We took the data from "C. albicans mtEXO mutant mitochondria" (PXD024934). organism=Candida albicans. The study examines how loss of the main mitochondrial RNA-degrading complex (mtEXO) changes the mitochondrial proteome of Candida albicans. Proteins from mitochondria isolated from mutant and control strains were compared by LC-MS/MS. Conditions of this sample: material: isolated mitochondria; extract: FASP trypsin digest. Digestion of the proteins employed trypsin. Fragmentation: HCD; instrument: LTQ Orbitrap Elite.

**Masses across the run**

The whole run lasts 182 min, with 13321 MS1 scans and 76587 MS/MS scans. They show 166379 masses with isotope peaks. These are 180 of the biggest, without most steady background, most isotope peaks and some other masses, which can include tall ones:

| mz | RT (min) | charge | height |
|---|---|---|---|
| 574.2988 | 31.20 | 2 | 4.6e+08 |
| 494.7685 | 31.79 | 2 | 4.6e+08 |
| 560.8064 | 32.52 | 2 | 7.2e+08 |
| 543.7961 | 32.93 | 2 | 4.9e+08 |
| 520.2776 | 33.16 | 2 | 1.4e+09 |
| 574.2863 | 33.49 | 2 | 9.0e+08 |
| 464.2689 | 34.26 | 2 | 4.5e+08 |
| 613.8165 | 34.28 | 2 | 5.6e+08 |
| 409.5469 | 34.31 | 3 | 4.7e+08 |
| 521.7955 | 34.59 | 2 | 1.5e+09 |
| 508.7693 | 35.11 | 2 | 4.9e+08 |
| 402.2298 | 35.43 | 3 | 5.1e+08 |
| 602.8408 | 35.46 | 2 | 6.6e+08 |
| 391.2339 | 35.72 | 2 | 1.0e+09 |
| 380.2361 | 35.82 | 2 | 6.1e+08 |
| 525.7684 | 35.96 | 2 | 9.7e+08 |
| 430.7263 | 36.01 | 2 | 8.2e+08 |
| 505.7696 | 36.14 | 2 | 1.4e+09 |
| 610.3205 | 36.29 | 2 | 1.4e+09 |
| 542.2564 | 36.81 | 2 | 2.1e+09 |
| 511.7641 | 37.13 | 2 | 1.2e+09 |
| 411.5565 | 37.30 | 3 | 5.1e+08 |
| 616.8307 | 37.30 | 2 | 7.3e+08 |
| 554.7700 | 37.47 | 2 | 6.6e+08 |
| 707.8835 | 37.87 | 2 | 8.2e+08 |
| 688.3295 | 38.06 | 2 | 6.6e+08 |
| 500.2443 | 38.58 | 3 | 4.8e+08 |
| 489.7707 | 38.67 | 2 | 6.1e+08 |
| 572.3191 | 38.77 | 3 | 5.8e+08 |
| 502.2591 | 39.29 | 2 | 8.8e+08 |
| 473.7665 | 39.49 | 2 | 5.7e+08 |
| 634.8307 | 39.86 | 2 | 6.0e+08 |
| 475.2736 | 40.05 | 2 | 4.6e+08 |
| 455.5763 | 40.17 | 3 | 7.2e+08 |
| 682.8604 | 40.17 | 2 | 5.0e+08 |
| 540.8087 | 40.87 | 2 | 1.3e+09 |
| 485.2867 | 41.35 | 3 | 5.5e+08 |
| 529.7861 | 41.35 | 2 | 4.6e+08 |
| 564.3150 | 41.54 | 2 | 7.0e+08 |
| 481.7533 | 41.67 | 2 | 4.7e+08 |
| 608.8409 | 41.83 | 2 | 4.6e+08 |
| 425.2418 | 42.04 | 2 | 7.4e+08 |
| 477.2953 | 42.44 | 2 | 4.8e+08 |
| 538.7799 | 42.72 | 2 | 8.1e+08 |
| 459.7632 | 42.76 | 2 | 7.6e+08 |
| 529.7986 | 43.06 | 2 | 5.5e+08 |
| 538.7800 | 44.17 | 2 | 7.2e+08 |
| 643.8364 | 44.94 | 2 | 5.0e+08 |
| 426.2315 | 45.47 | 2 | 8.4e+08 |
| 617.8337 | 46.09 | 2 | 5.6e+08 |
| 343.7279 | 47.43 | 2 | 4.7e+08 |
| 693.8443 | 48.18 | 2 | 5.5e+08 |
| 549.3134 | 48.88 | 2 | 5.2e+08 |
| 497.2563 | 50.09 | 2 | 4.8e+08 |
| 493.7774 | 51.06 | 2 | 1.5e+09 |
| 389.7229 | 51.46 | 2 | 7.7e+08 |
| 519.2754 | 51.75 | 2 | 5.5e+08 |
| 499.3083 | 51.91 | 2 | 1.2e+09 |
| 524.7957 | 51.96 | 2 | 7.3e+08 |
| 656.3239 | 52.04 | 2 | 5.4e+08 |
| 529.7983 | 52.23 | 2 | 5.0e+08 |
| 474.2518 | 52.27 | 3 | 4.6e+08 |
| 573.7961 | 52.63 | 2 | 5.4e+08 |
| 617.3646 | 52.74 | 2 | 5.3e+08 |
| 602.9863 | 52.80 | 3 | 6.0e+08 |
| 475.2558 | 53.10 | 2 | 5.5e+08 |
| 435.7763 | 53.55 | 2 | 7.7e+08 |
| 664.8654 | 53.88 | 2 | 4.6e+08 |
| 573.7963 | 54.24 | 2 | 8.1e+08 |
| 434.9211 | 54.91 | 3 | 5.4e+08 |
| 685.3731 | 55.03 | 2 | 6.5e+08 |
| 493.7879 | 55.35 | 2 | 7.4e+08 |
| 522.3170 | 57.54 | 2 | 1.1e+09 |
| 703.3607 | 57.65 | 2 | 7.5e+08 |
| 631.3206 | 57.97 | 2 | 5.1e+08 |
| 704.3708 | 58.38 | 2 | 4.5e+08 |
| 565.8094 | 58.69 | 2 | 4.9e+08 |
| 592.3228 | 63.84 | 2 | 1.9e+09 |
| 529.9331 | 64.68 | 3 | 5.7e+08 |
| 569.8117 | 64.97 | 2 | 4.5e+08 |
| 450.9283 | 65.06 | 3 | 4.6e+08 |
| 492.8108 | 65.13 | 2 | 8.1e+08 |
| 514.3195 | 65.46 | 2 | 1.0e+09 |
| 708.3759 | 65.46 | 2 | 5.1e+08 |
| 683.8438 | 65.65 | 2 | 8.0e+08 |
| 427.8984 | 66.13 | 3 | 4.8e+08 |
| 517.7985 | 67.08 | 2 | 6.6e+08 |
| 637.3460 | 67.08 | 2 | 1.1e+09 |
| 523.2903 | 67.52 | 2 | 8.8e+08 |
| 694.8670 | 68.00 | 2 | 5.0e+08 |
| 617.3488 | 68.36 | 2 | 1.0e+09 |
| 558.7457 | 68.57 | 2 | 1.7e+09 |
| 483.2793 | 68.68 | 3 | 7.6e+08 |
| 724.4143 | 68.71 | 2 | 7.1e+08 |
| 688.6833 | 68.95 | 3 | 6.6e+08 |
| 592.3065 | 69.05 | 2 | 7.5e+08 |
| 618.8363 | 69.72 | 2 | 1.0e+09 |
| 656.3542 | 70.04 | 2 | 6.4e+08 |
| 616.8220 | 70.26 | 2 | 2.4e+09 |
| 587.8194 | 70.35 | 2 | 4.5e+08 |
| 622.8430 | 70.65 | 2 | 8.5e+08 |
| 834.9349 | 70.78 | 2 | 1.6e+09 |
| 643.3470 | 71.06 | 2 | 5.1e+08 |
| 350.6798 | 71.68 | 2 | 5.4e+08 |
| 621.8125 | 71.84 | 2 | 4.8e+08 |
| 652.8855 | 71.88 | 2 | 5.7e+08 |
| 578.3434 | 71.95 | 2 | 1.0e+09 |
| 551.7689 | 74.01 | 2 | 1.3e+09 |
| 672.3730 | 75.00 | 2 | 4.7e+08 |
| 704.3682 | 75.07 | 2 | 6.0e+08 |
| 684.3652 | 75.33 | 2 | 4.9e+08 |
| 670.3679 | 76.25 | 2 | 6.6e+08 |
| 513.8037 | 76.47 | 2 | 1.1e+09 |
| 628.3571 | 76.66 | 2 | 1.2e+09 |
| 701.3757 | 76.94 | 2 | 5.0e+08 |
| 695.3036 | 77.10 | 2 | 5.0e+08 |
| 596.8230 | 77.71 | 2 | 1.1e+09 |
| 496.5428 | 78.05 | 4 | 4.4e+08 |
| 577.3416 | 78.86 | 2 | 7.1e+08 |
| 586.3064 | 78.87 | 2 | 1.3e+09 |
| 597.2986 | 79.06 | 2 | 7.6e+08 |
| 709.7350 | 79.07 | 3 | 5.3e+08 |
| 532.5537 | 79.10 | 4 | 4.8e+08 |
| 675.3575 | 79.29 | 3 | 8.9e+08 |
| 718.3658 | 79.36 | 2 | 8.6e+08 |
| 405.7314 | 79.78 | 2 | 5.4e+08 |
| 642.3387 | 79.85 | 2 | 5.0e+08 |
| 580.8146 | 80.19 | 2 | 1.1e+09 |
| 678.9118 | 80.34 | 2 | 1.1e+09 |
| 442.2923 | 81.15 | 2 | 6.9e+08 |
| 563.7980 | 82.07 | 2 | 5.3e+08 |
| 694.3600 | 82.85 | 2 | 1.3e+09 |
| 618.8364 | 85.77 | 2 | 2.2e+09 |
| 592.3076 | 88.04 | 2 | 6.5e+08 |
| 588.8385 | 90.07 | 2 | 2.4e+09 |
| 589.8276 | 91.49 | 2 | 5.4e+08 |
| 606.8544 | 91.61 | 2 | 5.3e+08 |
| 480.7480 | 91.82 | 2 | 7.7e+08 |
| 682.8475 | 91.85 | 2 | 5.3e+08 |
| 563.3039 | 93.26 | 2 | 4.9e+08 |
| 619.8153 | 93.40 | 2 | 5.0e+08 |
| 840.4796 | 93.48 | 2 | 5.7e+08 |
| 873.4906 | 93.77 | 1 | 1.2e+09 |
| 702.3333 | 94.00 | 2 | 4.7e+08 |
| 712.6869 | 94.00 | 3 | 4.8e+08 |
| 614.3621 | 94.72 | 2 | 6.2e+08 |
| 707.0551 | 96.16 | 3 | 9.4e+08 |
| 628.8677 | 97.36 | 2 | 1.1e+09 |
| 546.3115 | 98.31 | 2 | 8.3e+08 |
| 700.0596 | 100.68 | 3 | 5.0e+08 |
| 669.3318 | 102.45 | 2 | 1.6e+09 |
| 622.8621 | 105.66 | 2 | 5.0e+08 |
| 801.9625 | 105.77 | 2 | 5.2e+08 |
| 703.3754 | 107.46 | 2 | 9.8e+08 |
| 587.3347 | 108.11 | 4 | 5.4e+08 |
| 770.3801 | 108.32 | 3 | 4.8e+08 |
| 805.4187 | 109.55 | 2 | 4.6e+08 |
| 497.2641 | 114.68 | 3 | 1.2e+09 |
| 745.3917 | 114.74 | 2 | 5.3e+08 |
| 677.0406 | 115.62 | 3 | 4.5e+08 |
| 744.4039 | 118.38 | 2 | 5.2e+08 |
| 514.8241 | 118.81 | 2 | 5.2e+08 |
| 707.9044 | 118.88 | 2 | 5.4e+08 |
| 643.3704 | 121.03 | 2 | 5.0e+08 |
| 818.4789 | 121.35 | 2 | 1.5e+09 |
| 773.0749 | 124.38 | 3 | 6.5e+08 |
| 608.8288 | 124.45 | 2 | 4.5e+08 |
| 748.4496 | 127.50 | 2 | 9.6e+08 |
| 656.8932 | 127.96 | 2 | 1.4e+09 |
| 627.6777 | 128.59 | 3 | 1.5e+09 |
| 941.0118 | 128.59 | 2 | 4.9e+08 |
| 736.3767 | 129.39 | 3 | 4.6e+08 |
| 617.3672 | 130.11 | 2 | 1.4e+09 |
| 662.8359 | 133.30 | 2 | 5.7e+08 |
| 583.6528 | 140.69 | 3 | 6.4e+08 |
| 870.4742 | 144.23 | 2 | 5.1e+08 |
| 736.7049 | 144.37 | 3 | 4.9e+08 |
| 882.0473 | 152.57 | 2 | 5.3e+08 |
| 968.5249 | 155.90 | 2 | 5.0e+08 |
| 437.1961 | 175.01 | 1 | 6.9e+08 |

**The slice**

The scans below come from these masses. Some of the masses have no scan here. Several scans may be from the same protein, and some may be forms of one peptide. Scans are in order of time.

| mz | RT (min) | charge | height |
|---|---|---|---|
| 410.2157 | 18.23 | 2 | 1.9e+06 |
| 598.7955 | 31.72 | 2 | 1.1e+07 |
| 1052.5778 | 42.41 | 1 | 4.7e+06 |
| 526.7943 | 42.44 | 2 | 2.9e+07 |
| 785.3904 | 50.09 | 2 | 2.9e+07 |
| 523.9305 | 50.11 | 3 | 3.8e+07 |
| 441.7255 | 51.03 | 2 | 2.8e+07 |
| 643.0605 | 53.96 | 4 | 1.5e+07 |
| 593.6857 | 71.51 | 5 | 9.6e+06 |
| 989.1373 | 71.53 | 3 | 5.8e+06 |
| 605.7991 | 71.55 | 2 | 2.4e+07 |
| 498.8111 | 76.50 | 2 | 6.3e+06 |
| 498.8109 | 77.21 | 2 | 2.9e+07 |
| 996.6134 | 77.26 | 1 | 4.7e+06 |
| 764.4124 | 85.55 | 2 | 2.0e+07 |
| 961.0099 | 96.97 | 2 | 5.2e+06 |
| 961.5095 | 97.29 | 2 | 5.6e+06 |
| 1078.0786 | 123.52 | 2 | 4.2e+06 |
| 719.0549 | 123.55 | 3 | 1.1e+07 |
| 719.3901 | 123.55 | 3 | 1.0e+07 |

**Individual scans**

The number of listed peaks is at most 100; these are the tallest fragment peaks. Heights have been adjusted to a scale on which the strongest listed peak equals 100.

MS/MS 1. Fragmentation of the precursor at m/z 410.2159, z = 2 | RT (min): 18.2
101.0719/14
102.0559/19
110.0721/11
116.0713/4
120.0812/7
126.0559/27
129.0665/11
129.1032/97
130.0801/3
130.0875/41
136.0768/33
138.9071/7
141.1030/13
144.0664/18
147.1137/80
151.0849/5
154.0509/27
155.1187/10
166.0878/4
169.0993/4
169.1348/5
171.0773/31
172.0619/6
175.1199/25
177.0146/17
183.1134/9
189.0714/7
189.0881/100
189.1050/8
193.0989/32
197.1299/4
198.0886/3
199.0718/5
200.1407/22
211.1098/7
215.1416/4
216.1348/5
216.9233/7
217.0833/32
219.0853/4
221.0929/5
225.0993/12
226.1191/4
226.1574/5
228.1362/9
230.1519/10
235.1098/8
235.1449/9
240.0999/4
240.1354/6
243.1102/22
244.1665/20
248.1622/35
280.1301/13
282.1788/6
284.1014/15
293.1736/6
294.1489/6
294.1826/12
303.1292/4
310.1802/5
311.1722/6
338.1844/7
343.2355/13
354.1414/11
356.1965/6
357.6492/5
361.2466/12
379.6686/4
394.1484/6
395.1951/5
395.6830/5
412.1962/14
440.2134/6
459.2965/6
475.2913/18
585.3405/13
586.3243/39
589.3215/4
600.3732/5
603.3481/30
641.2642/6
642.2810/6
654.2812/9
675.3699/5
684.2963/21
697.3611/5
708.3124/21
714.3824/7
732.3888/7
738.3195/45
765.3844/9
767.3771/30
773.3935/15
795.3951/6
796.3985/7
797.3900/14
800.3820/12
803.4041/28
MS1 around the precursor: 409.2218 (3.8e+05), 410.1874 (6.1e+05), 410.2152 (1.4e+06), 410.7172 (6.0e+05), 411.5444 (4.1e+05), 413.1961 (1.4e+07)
Ions assigned: 101.0719 imm(Q) | 102.0559 imm(E) | 129.1032 y(1)-18 | 130.0875 y(1)-17 | 147.1137 y(1) | 189.0881 a(2) | 199.0718 b(2)-18 | 217.0833 b(2) | 230.1519 y(2)-18 | 248.1622 y(2) | 293.1736 y(5)-18^2 | 343.2355 y(3)-18 | 356.1965 int(QNL) | 361.2466 y(3) | 475.2913 y(4) | 585.3405 y(5)-18 | 586.3243 y(5)-17 | 603.3481 y(5) | 714.3824 y(6)-18 | 732.3888 y(6)
Candidates: {"SEQNLTK": "confident"}
Source protein: Homoaconitase, mitochondrial (LYS4, Q5A644)

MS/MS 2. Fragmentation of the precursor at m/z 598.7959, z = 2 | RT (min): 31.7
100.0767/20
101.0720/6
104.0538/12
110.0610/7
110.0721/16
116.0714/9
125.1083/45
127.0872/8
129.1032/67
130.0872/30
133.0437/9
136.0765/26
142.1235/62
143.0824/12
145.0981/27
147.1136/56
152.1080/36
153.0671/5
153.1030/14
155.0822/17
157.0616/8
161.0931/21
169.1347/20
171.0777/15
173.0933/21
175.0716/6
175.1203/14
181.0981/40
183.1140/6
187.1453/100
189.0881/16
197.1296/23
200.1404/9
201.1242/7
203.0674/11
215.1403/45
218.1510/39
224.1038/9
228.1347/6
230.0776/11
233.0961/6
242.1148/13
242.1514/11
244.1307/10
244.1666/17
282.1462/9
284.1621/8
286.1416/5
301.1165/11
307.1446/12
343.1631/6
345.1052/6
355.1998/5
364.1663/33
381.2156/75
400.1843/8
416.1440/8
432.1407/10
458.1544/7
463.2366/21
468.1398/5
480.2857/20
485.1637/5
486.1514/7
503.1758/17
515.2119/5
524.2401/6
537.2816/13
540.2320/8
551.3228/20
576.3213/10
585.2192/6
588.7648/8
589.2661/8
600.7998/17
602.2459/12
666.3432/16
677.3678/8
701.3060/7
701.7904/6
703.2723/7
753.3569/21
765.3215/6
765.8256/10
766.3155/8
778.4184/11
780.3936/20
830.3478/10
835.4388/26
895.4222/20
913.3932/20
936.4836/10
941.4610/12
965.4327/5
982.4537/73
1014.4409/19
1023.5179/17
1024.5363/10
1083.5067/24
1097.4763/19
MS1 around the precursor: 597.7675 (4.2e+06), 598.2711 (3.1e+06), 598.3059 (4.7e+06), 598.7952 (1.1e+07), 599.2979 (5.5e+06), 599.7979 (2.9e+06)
Ions assigned: 129.1032 y(1)-18 | 130.0872 y(1)-17 | 136.0765 imm(Y) | 147.1136 y(1) | 187.1453 a(2) | 197.1296 b(2)-18 | 200.1404 y(2)-18 | 201.1242 y(2)-17 | 215.1403 b(2) | 218.1510 y(2) | 284.1621 b(3)-18 | 286.1416 int(DAV) | 301.1165 int(NDA) | 345.1052 int(DND) | 381.2156 y(3) | 400.1843 int(NDAV) | 416.1440 int(DNDA) | 432.1407 int(SDND) | 480.2857 y(4) | 551.3228 y(5) | 666.3432 y(6) | 780.3936 y(7) | 895.4222 y(8) | 965.4327 y(9)-17 | 982.4537 y(9) | 1083.5067 y(10)
Candidates: {"LTSDNDAVYAK": "confident"}
Source protein: Homoaconitase, mitochondrial (LYS4, Q5A644)
Probable second peptide in the scan: ATSTGTTIVGC[+57.0215]K, charge 2, m/z 598.31; its peaks: 173.0933 b(2) | 307.1446 y(2) | 364.1663 y(3) | 463.2366 y(4) | 576.3213 y(5) | 677.3678 y(6) | 778.4184 y(7) | 835.4388 y(8) | 936.4836 y(9) | 1023.5179 y(10)

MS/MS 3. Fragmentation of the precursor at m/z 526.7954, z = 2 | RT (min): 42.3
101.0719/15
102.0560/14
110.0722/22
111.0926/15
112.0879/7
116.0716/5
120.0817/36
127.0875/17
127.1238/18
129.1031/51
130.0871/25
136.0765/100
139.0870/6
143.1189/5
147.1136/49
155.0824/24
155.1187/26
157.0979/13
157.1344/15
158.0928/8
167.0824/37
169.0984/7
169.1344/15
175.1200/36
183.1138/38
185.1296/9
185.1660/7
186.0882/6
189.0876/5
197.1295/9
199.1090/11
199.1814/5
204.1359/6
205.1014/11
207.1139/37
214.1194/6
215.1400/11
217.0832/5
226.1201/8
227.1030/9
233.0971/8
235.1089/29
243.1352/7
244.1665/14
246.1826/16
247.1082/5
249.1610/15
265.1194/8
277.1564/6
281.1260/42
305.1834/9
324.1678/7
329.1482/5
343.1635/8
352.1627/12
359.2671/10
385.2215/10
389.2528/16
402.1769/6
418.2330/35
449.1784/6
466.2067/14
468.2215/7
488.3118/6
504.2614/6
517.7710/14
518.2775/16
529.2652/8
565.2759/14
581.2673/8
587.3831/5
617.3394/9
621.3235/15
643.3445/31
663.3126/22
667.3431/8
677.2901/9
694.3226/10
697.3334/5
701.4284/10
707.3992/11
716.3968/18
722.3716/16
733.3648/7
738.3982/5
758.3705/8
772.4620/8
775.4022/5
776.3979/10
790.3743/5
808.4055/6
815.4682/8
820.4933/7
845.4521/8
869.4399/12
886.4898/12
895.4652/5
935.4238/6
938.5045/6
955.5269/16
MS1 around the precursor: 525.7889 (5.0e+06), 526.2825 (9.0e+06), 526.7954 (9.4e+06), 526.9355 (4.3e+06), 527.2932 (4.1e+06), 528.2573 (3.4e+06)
Ions assigned: 101.0719 imm(Q) | 129.1031 y(1)-18 | 130.0871 y(1)-17 | 136.0765 imm(Y) | 147.1136 y(1) | 207.1139 a(2) | 235.1089 b(2) | 418.2330 y(4) | 529.2652 y(5)-17 | 716.3968 y(7) | 815.4682 y(8)
Candidates: {"YAVGLQPSSK selected as M+3": "confident"}
Source protein: Homoaconitase, mitochondrial (LYS4, Q5A644)

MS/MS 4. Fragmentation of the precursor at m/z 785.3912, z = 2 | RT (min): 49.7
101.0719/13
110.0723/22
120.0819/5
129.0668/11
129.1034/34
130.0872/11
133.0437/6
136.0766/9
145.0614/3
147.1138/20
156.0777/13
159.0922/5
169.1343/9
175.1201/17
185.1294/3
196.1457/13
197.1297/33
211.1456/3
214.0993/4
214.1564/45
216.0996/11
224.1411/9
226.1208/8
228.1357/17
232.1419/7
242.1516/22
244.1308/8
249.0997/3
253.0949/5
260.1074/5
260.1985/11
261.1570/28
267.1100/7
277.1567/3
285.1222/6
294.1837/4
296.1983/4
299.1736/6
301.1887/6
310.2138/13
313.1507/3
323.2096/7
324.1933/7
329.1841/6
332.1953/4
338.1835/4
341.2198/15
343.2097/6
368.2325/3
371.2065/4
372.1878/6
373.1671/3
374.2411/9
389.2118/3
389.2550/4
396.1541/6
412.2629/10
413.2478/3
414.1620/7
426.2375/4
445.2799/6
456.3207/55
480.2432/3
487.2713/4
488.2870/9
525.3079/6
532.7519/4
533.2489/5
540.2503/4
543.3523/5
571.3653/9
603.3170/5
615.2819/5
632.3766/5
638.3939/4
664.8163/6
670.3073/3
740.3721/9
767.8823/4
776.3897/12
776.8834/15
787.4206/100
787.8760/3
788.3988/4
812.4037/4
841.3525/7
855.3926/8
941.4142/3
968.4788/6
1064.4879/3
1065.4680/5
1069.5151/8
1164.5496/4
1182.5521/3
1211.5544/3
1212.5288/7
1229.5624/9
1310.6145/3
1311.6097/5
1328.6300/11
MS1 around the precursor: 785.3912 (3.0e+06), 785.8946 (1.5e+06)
Ions assigned: 101.0719 a(1) | 110.0723 imm(H) | 129.1034 y(1)-18 | 130.0872 y(1)-17 | 133.0437 imm(C(cam)) | 147.1138 y(1) | 214.1564 a(2) | 224.1411 b(2)-18 | 242.1516 b(2) | 244.1308 y(2)-17 | 261.1570 y(2) | 323.2096 b(3)-18 | 324.1933 b(3)-17 | 341.2198 b(3) | 371.2065 y(3)-18 | 372.1878 y(3)-17 | 389.2118 y(3) | 488.2870 y(4) | 532.7519 b(9)-18^2 | 533.2489 b(9)-18^2 13C | 603.3170 y(5) | 615.2819 y(10)^2 | 664.8163 y(11)^2 | 740.3721 y(6) | 776.3897 p-18^2 | 776.8834 p-17^2 | 812.4037 b(7)-18 | 855.3926 y(7) | 968.4788 y(8) | 1064.4879 b(9)-18 | 1065.4680 b(9)-17 | 1069.5151 y(9) | 1164.5496 b(10)-17 | 1211.5544 y(10)-18 | 1212.5288 y(10)-17 | 1229.5624 y(10) | 1310.6145 y(11)-18 | 1311.6097 y(11)-17 | 1328.6300 y(11)
Candidates: {"QIVC[+57.0215]TLDHDVQNK": "confident"}
Source protein: Homoaconitase, mitochondrial (LYS4, Q5A644)

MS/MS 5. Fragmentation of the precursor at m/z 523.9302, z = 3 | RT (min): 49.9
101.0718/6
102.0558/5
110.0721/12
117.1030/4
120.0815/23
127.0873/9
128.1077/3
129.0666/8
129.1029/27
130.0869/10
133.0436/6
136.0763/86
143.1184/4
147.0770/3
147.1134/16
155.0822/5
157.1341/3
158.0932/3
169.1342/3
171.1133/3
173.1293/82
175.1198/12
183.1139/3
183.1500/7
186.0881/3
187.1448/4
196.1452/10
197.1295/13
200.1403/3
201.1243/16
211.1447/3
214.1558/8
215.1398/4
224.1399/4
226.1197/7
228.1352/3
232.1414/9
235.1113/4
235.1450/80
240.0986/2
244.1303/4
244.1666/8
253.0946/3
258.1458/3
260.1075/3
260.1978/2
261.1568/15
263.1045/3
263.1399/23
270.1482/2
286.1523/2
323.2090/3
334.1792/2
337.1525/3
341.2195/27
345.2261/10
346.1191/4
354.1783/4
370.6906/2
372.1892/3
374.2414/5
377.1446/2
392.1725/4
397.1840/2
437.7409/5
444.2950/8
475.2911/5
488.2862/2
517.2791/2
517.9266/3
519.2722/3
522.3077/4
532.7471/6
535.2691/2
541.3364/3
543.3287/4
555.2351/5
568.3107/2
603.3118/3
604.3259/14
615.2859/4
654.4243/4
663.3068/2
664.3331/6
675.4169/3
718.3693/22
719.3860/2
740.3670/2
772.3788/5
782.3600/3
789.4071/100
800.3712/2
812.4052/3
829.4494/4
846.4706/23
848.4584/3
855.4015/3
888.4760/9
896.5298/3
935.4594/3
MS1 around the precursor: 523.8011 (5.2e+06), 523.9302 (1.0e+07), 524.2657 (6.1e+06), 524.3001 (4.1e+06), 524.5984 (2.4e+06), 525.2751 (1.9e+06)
Same neutral mass as scan 4, at another charge and at about the same time. Recurring here: scan 4's b(3), y(1), y(2), y(4), y(5), y(6), y(7) and y(10)^2.
Ions assigned: 101.0718 a(1) | 110.0721 imm(H) | 129.1029 y(1)-18 | 130.0869 y(1)-17 | 133.0436 imm(C(cam)) | 147.1134 y(1) | 214.1558 a(2) | 224.1399 b(2)-18 | 244.1303 y(2)-17 | 261.1568 y(2) | 323.2090 b(3)-18 | 341.2195 b(3) | 370.6906 y(6)^2 | 372.1892 y(3)-17 | 488.2862 y(4) | 517.9266 p-18^3 | 532.7471 b(9)-18^2 | 535.2691 y(9)^2 | 603.3118 y(5) | 615.2859 y(10)^2 | 740.3670 y(6) | 812.4052 b(7)-18 | 855.4015 y(7)
Candidates: {"QIVC[+57.0215]TLDHDVQNK": "fairly confident"}
Source protein: Homoaconitase, mitochondrial (LYS4, Q5A644)

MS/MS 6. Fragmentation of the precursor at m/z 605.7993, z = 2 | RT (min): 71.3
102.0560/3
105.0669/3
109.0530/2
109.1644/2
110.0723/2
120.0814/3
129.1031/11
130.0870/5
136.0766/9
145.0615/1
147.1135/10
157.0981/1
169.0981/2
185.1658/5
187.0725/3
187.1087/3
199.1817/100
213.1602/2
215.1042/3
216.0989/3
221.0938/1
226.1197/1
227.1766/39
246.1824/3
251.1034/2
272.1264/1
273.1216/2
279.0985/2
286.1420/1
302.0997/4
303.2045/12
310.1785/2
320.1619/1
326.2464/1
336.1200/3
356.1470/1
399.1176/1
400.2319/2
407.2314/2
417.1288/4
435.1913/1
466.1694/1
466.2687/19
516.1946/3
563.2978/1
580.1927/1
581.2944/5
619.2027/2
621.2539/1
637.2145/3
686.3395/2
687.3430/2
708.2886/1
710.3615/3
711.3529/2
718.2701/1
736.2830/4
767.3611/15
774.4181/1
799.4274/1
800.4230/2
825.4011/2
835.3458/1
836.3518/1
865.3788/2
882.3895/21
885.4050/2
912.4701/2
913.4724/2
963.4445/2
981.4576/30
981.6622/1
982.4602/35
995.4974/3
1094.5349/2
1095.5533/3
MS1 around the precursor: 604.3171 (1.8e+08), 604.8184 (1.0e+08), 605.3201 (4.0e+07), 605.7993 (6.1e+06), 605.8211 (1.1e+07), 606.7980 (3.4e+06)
Ions assigned: 120.0814 imm(F) | 136.0766 imm(Y) | 216.0989 b(2) | 273.1216 b(3) | 400.2319 y(4) | 563.2978 y(5) | 710.3615 y(6) | 825.4011 y(7) | 995.4974 y(9)
Candidates: {"SQGIDFYPAGR": "fairly confident"}
Source protein: Homoaconitase, mitochondrial (LYS4, Q5A644)
Probable second peptide in the scan: LIVDGEDYGVK, charge 2, m/z 604.32; its peaks: 147.1135 y(1) | 227.1766 b(2) | 246.1824 y(2) | 303.2045 y(3) | 326.2464 b(3) | 466.2687 y(4) | 581.2944 y(5) | 767.3611 y(7) | 882.3895 y(8) | 981.4576 y(9) | 1094.5349 y(10)

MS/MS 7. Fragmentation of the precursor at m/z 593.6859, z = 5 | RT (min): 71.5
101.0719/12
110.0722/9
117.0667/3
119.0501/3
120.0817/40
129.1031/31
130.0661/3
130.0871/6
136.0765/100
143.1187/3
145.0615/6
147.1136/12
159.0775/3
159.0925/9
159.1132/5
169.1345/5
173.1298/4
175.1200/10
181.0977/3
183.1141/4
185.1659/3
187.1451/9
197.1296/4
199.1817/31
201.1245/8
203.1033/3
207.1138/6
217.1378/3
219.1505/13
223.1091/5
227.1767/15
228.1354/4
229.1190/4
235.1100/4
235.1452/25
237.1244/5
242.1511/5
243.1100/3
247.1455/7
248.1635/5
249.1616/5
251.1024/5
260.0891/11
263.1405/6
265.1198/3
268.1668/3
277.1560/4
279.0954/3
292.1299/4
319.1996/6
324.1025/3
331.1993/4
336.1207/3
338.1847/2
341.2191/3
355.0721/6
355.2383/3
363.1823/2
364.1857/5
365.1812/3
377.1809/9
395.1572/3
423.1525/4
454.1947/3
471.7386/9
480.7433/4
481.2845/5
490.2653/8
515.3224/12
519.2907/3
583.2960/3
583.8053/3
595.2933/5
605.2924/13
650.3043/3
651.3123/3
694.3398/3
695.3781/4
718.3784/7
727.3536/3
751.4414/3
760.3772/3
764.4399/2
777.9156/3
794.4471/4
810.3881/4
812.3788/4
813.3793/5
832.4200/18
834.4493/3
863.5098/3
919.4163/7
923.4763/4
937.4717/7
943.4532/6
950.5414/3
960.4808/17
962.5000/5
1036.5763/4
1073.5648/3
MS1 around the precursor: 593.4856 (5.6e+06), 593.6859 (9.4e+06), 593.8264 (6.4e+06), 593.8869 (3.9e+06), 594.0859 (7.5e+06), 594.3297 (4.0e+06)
Ions assigned: 110.0722 imm(H) | 129.1031 y(1)-18 | 130.0871 y(1)-17 | 136.0765 imm(Y) | 147.1136 y(1) | 159.0925 imm(W) | 201.1245 y(4)-17^2 | 235.1452 a(2) | 248.1635 y(2) | 249.1616 y(5)-18^2 | 260.0891 int(SGD) | 263.1405 b(2) | 268.1668 int(PVA) | 319.1996 y(3) | 336.1207 int(GDY) | 364.1857 int(YVT) | 423.1525 int(YSGD) | 515.3224 y(5) | 727.3536 y(19)^3 | 760.3772 y(20)^3 | 919.4163 y(16)^2
Candidates: {"VYSGDYVTIKPAHC[+57.0215]MSHDNSWPVATK selected as M+1": "fairly confident"}
Source protein: Homoaconitase, mitochondrial (LYS4, Q5A644)

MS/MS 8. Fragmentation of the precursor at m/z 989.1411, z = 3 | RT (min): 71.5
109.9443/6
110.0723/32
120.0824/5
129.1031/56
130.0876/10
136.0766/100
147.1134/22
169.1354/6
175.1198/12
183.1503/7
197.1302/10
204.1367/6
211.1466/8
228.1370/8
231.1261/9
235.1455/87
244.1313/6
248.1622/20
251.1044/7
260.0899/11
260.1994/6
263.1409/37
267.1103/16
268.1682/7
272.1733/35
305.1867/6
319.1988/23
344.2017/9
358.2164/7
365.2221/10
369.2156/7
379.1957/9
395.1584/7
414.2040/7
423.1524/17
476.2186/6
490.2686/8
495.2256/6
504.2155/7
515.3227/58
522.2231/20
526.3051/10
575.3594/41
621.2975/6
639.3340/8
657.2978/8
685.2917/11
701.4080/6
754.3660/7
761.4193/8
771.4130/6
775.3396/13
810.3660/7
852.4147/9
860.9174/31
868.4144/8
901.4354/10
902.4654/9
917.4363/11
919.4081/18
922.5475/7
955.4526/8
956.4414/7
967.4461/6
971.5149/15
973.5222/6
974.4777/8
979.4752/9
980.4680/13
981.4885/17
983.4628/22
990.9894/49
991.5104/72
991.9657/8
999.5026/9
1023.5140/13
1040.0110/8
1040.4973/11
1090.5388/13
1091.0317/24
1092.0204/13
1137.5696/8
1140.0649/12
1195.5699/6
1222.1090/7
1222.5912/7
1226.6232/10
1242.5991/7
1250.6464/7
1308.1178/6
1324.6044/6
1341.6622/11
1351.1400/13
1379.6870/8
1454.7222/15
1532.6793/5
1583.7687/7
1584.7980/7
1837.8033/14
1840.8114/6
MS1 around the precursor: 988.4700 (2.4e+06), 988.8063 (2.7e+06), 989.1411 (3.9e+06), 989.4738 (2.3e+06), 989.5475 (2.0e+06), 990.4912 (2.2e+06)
Ions assigned: 110.0723 imm(H) | 129.1031 y(1)-18 | 130.0876 y(1)-17 | 136.0766 imm(Y) | 147.1134 y(1) | 169.1354 int(PV-28) | 197.1302 int(PV) | 235.1455 a(2) | 248.1622 y(2) | 251.1044 int(YS) | 260.0899 int(SGD) | 263.1409 b(2) | 268.1682 int(PVA) | 319.1988 y(3) | 369.2156 int(PVAT) | 423.1524 int(YSGD) | 504.2155 b(5)-18 | 515.3227 y(5) | 522.2231 b(5) | 621.2975 y(11)^2 | 639.3340 b(12)-17^2 | 685.2917 b(6) | 701.4080 y(6) | 771.4130 y(7)-17 | 902.4654 y(8) | 919.4081 y(16)^2 | 955.4526 y(25)^3 | 980.4680 b(9)-18 | 983.4628 y(17)^2 | 999.5026 y(9)-18 | 1040.0110 y(18)^2 | 1090.5388 y(19)^2 | 1091.0317 y(19)^2 13C | 1140.0649 y(20)^2 | 1351.1400 y(24)^2 | 1532.6793 y(13) | 1837.8033 y(16)
Candidates: {"VYSGDYVTIKPAHC[+57.0215]MSHDNSWPVATK selected as M+2": "confident"}
Source protein: Homoaconitase, mitochondrial (LYS4, Q5A644)

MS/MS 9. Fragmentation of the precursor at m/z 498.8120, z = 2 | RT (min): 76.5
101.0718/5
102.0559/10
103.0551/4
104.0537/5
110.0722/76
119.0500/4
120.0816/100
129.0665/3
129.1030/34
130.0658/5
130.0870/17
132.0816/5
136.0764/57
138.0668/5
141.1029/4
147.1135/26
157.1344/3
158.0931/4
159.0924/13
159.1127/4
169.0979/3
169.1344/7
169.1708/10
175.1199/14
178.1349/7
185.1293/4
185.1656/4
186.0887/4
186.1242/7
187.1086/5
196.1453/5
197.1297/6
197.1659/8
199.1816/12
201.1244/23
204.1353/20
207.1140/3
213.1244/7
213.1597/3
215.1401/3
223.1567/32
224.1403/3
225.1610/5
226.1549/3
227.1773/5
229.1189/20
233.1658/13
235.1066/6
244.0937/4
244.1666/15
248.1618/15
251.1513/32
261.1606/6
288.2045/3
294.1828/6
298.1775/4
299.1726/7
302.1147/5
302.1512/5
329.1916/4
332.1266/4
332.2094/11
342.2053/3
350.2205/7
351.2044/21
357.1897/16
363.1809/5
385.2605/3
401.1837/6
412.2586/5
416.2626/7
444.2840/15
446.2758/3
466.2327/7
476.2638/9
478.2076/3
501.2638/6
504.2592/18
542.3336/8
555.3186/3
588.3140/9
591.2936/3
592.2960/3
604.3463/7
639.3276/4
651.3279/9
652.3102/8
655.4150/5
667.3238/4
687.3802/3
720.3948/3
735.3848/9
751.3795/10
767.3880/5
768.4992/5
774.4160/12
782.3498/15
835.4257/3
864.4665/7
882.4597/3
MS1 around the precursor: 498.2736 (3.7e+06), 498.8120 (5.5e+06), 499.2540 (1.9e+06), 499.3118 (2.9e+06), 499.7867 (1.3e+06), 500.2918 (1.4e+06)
Ions assigned: 101.0718 imm(Q) | 102.0559 imm(E) | 129.1030 y(1)-18 | 130.0870 y(1)-17 | 147.1135 y(1) | 201.1244 a(2) | 226.1549 y(2)-18 | 229.1189 b(2) | 244.1666 y(2) | 342.2053 b(3) | 542.3336 y(5) | 655.4150 y(6) | 768.4992 y(7)
Candidates: {"VELIGQLPK": "fairly confident"}
Source protein: Homoaconitase, mitochondrial (LYS4, Q5A644)

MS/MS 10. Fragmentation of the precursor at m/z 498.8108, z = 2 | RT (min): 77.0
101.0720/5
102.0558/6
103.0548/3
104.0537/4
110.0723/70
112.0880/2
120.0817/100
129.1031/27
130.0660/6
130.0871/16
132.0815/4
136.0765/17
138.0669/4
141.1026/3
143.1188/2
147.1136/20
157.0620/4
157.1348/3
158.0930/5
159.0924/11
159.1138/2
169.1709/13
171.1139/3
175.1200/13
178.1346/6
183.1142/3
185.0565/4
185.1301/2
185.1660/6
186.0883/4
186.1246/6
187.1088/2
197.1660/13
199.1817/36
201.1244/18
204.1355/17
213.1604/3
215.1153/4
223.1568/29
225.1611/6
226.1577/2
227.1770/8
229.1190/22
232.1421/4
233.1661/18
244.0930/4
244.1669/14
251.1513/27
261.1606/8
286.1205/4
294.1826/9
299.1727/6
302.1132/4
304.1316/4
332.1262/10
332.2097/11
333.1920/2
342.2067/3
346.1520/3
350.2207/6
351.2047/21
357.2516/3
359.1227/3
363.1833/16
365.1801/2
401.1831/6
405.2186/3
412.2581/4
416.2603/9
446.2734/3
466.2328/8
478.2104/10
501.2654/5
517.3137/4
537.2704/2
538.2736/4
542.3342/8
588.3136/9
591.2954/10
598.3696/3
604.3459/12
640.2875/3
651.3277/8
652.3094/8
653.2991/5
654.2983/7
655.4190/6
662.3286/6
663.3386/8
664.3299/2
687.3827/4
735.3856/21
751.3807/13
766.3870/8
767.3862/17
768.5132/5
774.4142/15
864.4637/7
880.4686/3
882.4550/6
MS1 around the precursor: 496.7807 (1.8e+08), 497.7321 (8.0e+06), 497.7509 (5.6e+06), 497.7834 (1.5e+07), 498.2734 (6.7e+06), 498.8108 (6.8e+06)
The same precursor as scan 9. The peaks in common include scan 9's b(2), b(3), y(1), y(2), y(5), y(6) and y(7).
Ions assigned: 101.0720 imm(Q) | 102.0558 imm(E) | 129.1031 y(1)-18 | 130.0871 y(1)-17 | 147.1136 y(1) | 201.1244 a(2) | 226.1577 y(2)-18 | 229.1190 b(2) | 244.1669 y(2) | 342.2067 b(3) | 357.2516 y(3) | 542.3342 y(5) | 655.4190 y(6) | 768.5132 y(7)
Candidates: {"VELIGQLPK": "fairly confident"}
Source protein: Homoaconitase, mitochondrial (LYS4, Q5A644)

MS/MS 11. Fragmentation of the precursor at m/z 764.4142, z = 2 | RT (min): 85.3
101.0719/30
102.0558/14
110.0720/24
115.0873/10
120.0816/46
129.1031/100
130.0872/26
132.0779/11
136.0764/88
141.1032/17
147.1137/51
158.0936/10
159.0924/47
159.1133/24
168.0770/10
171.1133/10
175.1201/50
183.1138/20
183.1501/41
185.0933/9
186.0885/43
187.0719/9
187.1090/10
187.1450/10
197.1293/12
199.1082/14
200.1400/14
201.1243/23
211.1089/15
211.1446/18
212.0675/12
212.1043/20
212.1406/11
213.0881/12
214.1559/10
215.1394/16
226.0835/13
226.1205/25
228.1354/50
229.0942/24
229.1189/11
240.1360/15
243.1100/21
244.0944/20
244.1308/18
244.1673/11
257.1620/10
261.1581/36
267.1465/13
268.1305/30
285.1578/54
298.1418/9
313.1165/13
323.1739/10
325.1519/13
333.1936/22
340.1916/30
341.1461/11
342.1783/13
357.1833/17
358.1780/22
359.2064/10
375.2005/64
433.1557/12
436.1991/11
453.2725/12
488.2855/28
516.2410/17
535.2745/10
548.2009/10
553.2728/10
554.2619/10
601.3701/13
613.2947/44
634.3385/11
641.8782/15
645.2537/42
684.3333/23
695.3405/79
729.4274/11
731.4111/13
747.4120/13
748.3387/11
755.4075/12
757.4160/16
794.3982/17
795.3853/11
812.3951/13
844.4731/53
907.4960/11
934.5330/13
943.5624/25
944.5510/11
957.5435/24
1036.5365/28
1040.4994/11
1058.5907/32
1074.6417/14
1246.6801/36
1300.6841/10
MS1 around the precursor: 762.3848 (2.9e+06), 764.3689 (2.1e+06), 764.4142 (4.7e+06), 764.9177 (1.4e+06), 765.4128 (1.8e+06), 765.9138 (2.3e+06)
Ions assigned: 101.0719 imm(Q) | 129.1031 y(1)-18 | 130.0872 y(1)-17 | 147.1137 y(1) | 200.1400 a(2) | 211.1089 b(2)-17 | 228.1354 b(2) | 244.1308 y(2)-17 | 261.1581 y(2) | 325.1519 b(3)-17 | 342.1783 b(3) | 358.1780 y(3)-17 | 375.2005 y(3) | 488.2855 y(4) | 553.2728 b(5)-18 | 554.2619 b(5)-17 | 601.3701 y(5) | 729.4274 y(6) | 755.4075 p-18^2 | 957.5435 y(8) | 1058.5907 y(9) | 1300.6841 y(11)
Candidates: {"INNQTIDQLINNK": "confident"}
Source protein: Homoaconitase, mitochondrial (LYS4, Q5A644)

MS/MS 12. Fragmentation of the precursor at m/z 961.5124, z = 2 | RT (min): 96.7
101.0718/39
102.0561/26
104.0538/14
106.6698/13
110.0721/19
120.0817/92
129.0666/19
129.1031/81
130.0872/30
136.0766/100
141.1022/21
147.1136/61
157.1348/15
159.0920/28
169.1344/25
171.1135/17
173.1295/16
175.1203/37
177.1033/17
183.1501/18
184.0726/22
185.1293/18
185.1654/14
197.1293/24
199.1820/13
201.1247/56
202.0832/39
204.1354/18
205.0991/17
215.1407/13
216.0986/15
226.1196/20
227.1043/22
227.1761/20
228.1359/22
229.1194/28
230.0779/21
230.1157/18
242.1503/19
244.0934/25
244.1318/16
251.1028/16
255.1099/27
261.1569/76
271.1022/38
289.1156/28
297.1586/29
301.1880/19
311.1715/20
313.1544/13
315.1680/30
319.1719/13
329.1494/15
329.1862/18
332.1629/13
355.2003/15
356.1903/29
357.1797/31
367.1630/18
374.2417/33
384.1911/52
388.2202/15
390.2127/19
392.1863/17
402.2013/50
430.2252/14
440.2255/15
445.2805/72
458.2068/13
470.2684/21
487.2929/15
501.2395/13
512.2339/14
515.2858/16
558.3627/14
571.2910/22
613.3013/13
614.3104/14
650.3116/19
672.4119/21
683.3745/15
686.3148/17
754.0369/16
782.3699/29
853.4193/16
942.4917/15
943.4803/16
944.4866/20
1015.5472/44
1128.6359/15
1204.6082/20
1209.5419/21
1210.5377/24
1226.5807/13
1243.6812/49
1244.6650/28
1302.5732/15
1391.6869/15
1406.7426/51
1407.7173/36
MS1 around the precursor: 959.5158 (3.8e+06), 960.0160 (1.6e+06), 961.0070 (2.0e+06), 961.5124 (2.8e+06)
Ions assigned: 101.0718 imm(Q) | 129.1031 y(1)-18 | 130.0872 y(1)-17 | 136.0766 imm(Y) | 147.1136 y(1) | 173.1295 a(2) | 201.1247 b(2) | 244.1318 y(2)-17 | 261.1569 y(2) | 289.1156 int(SNS) | 297.1586 b(3)-18 | 311.1715 int(LSQ-18) | 315.1680 b(3) | 329.1862 int(LSQ) | 374.2417 y(3) | 384.1911 b(4)-18 | 392.1863 int(LYD) | 402.2013 b(4) | 445.2805 y(4) | 487.2929 a(5) | 515.2858 b(5) | 558.3627 y(5) | 672.4119 y(6) | 1128.6359 y(10) | 1243.6812 y(11) | 1406.7426 y(12)
Candidates: {"ISNSLYDLSQQNIAINK selected as M+1": "confident"}
Source protein: Homoaconitase, mitochondrial (LYS4, Q5A644)

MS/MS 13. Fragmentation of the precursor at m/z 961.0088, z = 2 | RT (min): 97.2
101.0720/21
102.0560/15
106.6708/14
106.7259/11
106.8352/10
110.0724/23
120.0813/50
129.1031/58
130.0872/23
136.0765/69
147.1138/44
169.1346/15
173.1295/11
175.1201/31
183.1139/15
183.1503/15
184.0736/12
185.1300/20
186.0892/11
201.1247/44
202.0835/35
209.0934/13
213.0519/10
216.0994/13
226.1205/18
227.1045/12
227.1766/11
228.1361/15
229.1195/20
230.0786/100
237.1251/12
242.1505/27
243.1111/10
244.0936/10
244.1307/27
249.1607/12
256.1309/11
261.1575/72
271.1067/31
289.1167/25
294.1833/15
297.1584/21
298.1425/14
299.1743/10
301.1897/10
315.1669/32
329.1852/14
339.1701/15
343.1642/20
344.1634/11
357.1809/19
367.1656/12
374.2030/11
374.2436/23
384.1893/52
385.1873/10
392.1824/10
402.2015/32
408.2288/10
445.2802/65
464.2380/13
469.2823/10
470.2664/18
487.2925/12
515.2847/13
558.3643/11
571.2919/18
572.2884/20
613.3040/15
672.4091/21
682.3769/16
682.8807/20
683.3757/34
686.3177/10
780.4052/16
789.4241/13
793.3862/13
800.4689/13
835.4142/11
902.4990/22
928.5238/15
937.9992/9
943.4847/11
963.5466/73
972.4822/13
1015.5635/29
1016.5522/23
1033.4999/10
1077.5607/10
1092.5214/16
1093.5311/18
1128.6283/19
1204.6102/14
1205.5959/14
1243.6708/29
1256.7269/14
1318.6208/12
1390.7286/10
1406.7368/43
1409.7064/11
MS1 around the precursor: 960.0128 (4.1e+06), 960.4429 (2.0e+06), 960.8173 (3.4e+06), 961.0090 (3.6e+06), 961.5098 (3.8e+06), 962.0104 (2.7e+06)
Ions assigned: 101.0720 imm(Q) | 129.1031 y(1)-18 | 130.0872 y(1)-17 | 136.0765 imm(Y) | 147.1138 y(1) | 173.1295 a(2) | 183.1139 b(2)-18 | 201.1247 b(2) | 244.1307 y(2)-17 | 261.1575 y(2) | 271.1067 int(SNS-18) | 289.1167 int(SNS) | 297.1584 b(3)-18 | 298.1425 b(3)-17 | 299.1743 int(NIA) | 315.1669 b(3) | 329.1852 int(LSQ) | 374.2030 a(4) | 374.2436 y(3) | 384.1893 b(4)-18 | 392.1824 int(LYD) | 402.2015 b(4) | 445.2802 y(4) | 487.2925 a(5) | 515.2847 b(5) | 558.3643 y(5) | 672.4091 y(6) | 800.4689 y(7) | 928.5238 y(8) | 1015.5635 y(9) | 1243.6708 y(11) | 1406.7368 y(12)
Candidates: {"ISNSLYDLSQQNIAINK": "confident"}
Source protein: Homoaconitase, mitochondrial (LYS4, Q5A644)

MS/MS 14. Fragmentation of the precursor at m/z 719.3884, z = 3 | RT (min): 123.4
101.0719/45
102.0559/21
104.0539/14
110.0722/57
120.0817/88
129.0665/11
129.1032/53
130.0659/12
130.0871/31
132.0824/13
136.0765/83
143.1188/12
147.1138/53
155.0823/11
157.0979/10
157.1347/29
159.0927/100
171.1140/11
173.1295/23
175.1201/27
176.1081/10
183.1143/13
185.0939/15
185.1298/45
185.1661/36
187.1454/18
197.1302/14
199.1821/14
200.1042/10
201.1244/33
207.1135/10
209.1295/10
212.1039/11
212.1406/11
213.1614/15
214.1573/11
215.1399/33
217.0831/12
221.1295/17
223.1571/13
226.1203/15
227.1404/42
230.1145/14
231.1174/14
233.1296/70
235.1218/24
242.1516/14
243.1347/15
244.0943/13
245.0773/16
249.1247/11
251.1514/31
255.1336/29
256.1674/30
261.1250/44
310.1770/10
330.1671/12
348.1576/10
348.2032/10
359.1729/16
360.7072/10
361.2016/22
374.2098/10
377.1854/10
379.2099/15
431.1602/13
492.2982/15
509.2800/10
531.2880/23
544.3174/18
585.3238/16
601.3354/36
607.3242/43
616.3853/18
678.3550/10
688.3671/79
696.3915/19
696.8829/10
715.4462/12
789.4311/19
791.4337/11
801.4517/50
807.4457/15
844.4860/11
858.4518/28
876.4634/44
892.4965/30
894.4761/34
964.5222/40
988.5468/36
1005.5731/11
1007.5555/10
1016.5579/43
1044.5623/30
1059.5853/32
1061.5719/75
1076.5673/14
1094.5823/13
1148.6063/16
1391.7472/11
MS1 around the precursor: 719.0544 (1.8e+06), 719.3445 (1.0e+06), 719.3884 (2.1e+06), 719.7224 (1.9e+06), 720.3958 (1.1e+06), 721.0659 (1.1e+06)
Ions assigned: 101.0719 imm(Q) | 110.0722 imm(H) | 129.1032 y(1)-18 | 130.0871 y(1)-17 | 136.0765 imm(Y) | 147.1138 y(1) | 223.1571 a(2) | 251.1514 b(2) | 348.1576 int(SPY) | 360.7072 b(6)^2 | 361.2016 b(3)-18 | 374.2098 int(PYI) | 379.2099 b(3) | 492.2982 b(4) | 531.2880 y(10)^2 | 544.3174 y(5) | 601.3354 y(6) | 607.3242 b(5) | 688.3671 y(7) | 789.4311 b(7)-18 | 801.4517 y(8) | 807.4457 b(7) | 876.4634 b(8)-18 | 894.4761 b(8) | 964.5222 y(9) | 1007.5555 b(9) | 1061.5719 y(10) | 1076.5673 b(10)-18 | 1094.5823 b(10) | 1148.6063 y(11)
Candidates: {"HLQIDLSSLSPYISGPNSVK selected as M+1": "confident"}
Source protein: Homoaconitase, mitochondrial (LYS4, Q5A644)

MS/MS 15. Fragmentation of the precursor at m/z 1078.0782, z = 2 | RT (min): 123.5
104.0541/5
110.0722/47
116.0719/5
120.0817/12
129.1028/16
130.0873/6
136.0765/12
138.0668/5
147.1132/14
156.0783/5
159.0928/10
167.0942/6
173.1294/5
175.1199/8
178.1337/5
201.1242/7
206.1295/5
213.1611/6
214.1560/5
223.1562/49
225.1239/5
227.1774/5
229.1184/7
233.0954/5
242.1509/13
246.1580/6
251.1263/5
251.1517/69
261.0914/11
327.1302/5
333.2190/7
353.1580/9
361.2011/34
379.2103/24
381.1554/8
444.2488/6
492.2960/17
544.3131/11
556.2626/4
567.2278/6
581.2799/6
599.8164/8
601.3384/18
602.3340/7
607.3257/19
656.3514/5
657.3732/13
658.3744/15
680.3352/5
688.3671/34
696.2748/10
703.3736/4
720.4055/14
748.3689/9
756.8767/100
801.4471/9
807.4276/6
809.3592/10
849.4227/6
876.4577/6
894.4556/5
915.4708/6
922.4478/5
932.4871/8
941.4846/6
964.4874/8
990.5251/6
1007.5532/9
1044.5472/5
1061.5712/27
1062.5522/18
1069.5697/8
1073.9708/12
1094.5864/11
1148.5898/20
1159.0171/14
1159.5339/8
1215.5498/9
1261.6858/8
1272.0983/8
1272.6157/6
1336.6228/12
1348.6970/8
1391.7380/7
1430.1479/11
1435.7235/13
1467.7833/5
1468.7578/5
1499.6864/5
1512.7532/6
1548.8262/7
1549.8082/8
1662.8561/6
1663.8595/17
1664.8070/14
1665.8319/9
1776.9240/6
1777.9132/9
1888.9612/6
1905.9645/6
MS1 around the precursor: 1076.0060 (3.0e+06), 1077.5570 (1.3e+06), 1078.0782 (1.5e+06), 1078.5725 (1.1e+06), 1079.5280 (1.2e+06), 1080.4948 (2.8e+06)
Ions assigned: 110.0722 imm(H) | 129.1028 y(1)-18 | 130.0873 y(1)-17 | 136.0765 imm(Y) | 147.1132 y(1) | 173.1294 int(LS-28) | 201.1242 int(LS) | 214.1560 int(LQ-28) | 223.1562 a(2) | 229.1184 int(ID) | 242.1509 int(LQ) | 251.1517 b(2) | 333.2190 y(3) | 361.2011 b(3)-18 | 379.2103 b(3) | 492.2960 b(4) | 544.3131 y(5) | 601.3384 y(6) | 607.3257 b(5) | 688.3671 y(7) | 703.3736 b(6)-17 | 720.4055 b(6) | 801.4471 y(8) | 807.4276 b(7) | 876.4577 b(8)-18 | 894.4556 b(8) | 990.5251 b(9)-17 | 1007.5532 b(9) | 1044.5472 y(10)-17 | 1061.5712 y(10) | 1069.5697 p-17^2 | 1094.5864 b(10) | 1148.5898 y(11) | 1261.6858 y(12) | 1348.6970 y(13) | 1435.7235 y(14) | 1467.7833 b(13) | 1548.8262 y(15) | 1663.8595 y(16) | 1776.9240 y(17) | 1777.9132 y(17) 13C
Candidates: {"HLQIDLSSLSPYISGPNSVK": "confident"}
Source protein: Homoaconitase, mitochondrial (LYS4, Q5A644)

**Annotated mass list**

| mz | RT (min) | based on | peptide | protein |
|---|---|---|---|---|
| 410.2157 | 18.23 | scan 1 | SEQNLTK | LYS4 |
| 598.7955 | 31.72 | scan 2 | LTSDNDAVYAK | LYS4 |
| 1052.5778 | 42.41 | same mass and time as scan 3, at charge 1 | YAVGLQPSSK selected as M+3 | LYS4 |
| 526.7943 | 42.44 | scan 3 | YAVGLQPSSK selected as M+3 | LYS4 |
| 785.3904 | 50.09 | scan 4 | QIVC[+57.0215]TLDHDVQNK | LYS4 |
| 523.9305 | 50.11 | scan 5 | QIVC[+57.0215]TLDHDVQNK | LYS4 |
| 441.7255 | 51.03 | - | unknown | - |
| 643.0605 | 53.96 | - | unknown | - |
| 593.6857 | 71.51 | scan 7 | VYSGDYVTIKPAHC[+57.0215]MSHDNSWPVATK selected as M+1 | LYS4 |
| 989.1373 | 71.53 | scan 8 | VYSGDYVTIKPAHC[+57.0215]MSHDNSWPVATK selected as M+2 | LYS4 |
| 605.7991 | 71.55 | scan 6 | SQGIDFYPAGR | LYS4 |
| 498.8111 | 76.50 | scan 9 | VELIGQLPK | LYS4 |
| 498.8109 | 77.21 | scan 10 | VELIGQLPK | LYS4 |
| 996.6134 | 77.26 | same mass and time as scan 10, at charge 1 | VELIGQLPK | LYS4 |
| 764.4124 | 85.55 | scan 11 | INNQTIDQLINNK | LYS4 |
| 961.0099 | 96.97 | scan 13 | ISNSLYDLSQQNIAINK | LYS4 |
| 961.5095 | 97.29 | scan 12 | ISNSLYDLSQQNIAINK selected as M+1 | LYS4 |
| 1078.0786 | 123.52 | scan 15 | HLQIDLSSLSPYISGPNSVK | LYS4 |
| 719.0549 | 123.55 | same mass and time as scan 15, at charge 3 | HLQIDLSSLSPYISGPNSVK | LYS4 |
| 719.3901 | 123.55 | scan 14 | HLQIDLSSLSPYISGPNSVK selected as M+1 | LYS4 |

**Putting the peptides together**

- Scans 1, 2, 3, 4, 5, 6, 7, 8, 9, 10, 11, 12, 13, 14 and 15: 10 peptides of Homoaconitase, mitochondrial (LYS4, Q5A644). These scans cover residues 28-37, 39-64, 78-97, 107-117, 180-188 and 271-331 of its 684 residues.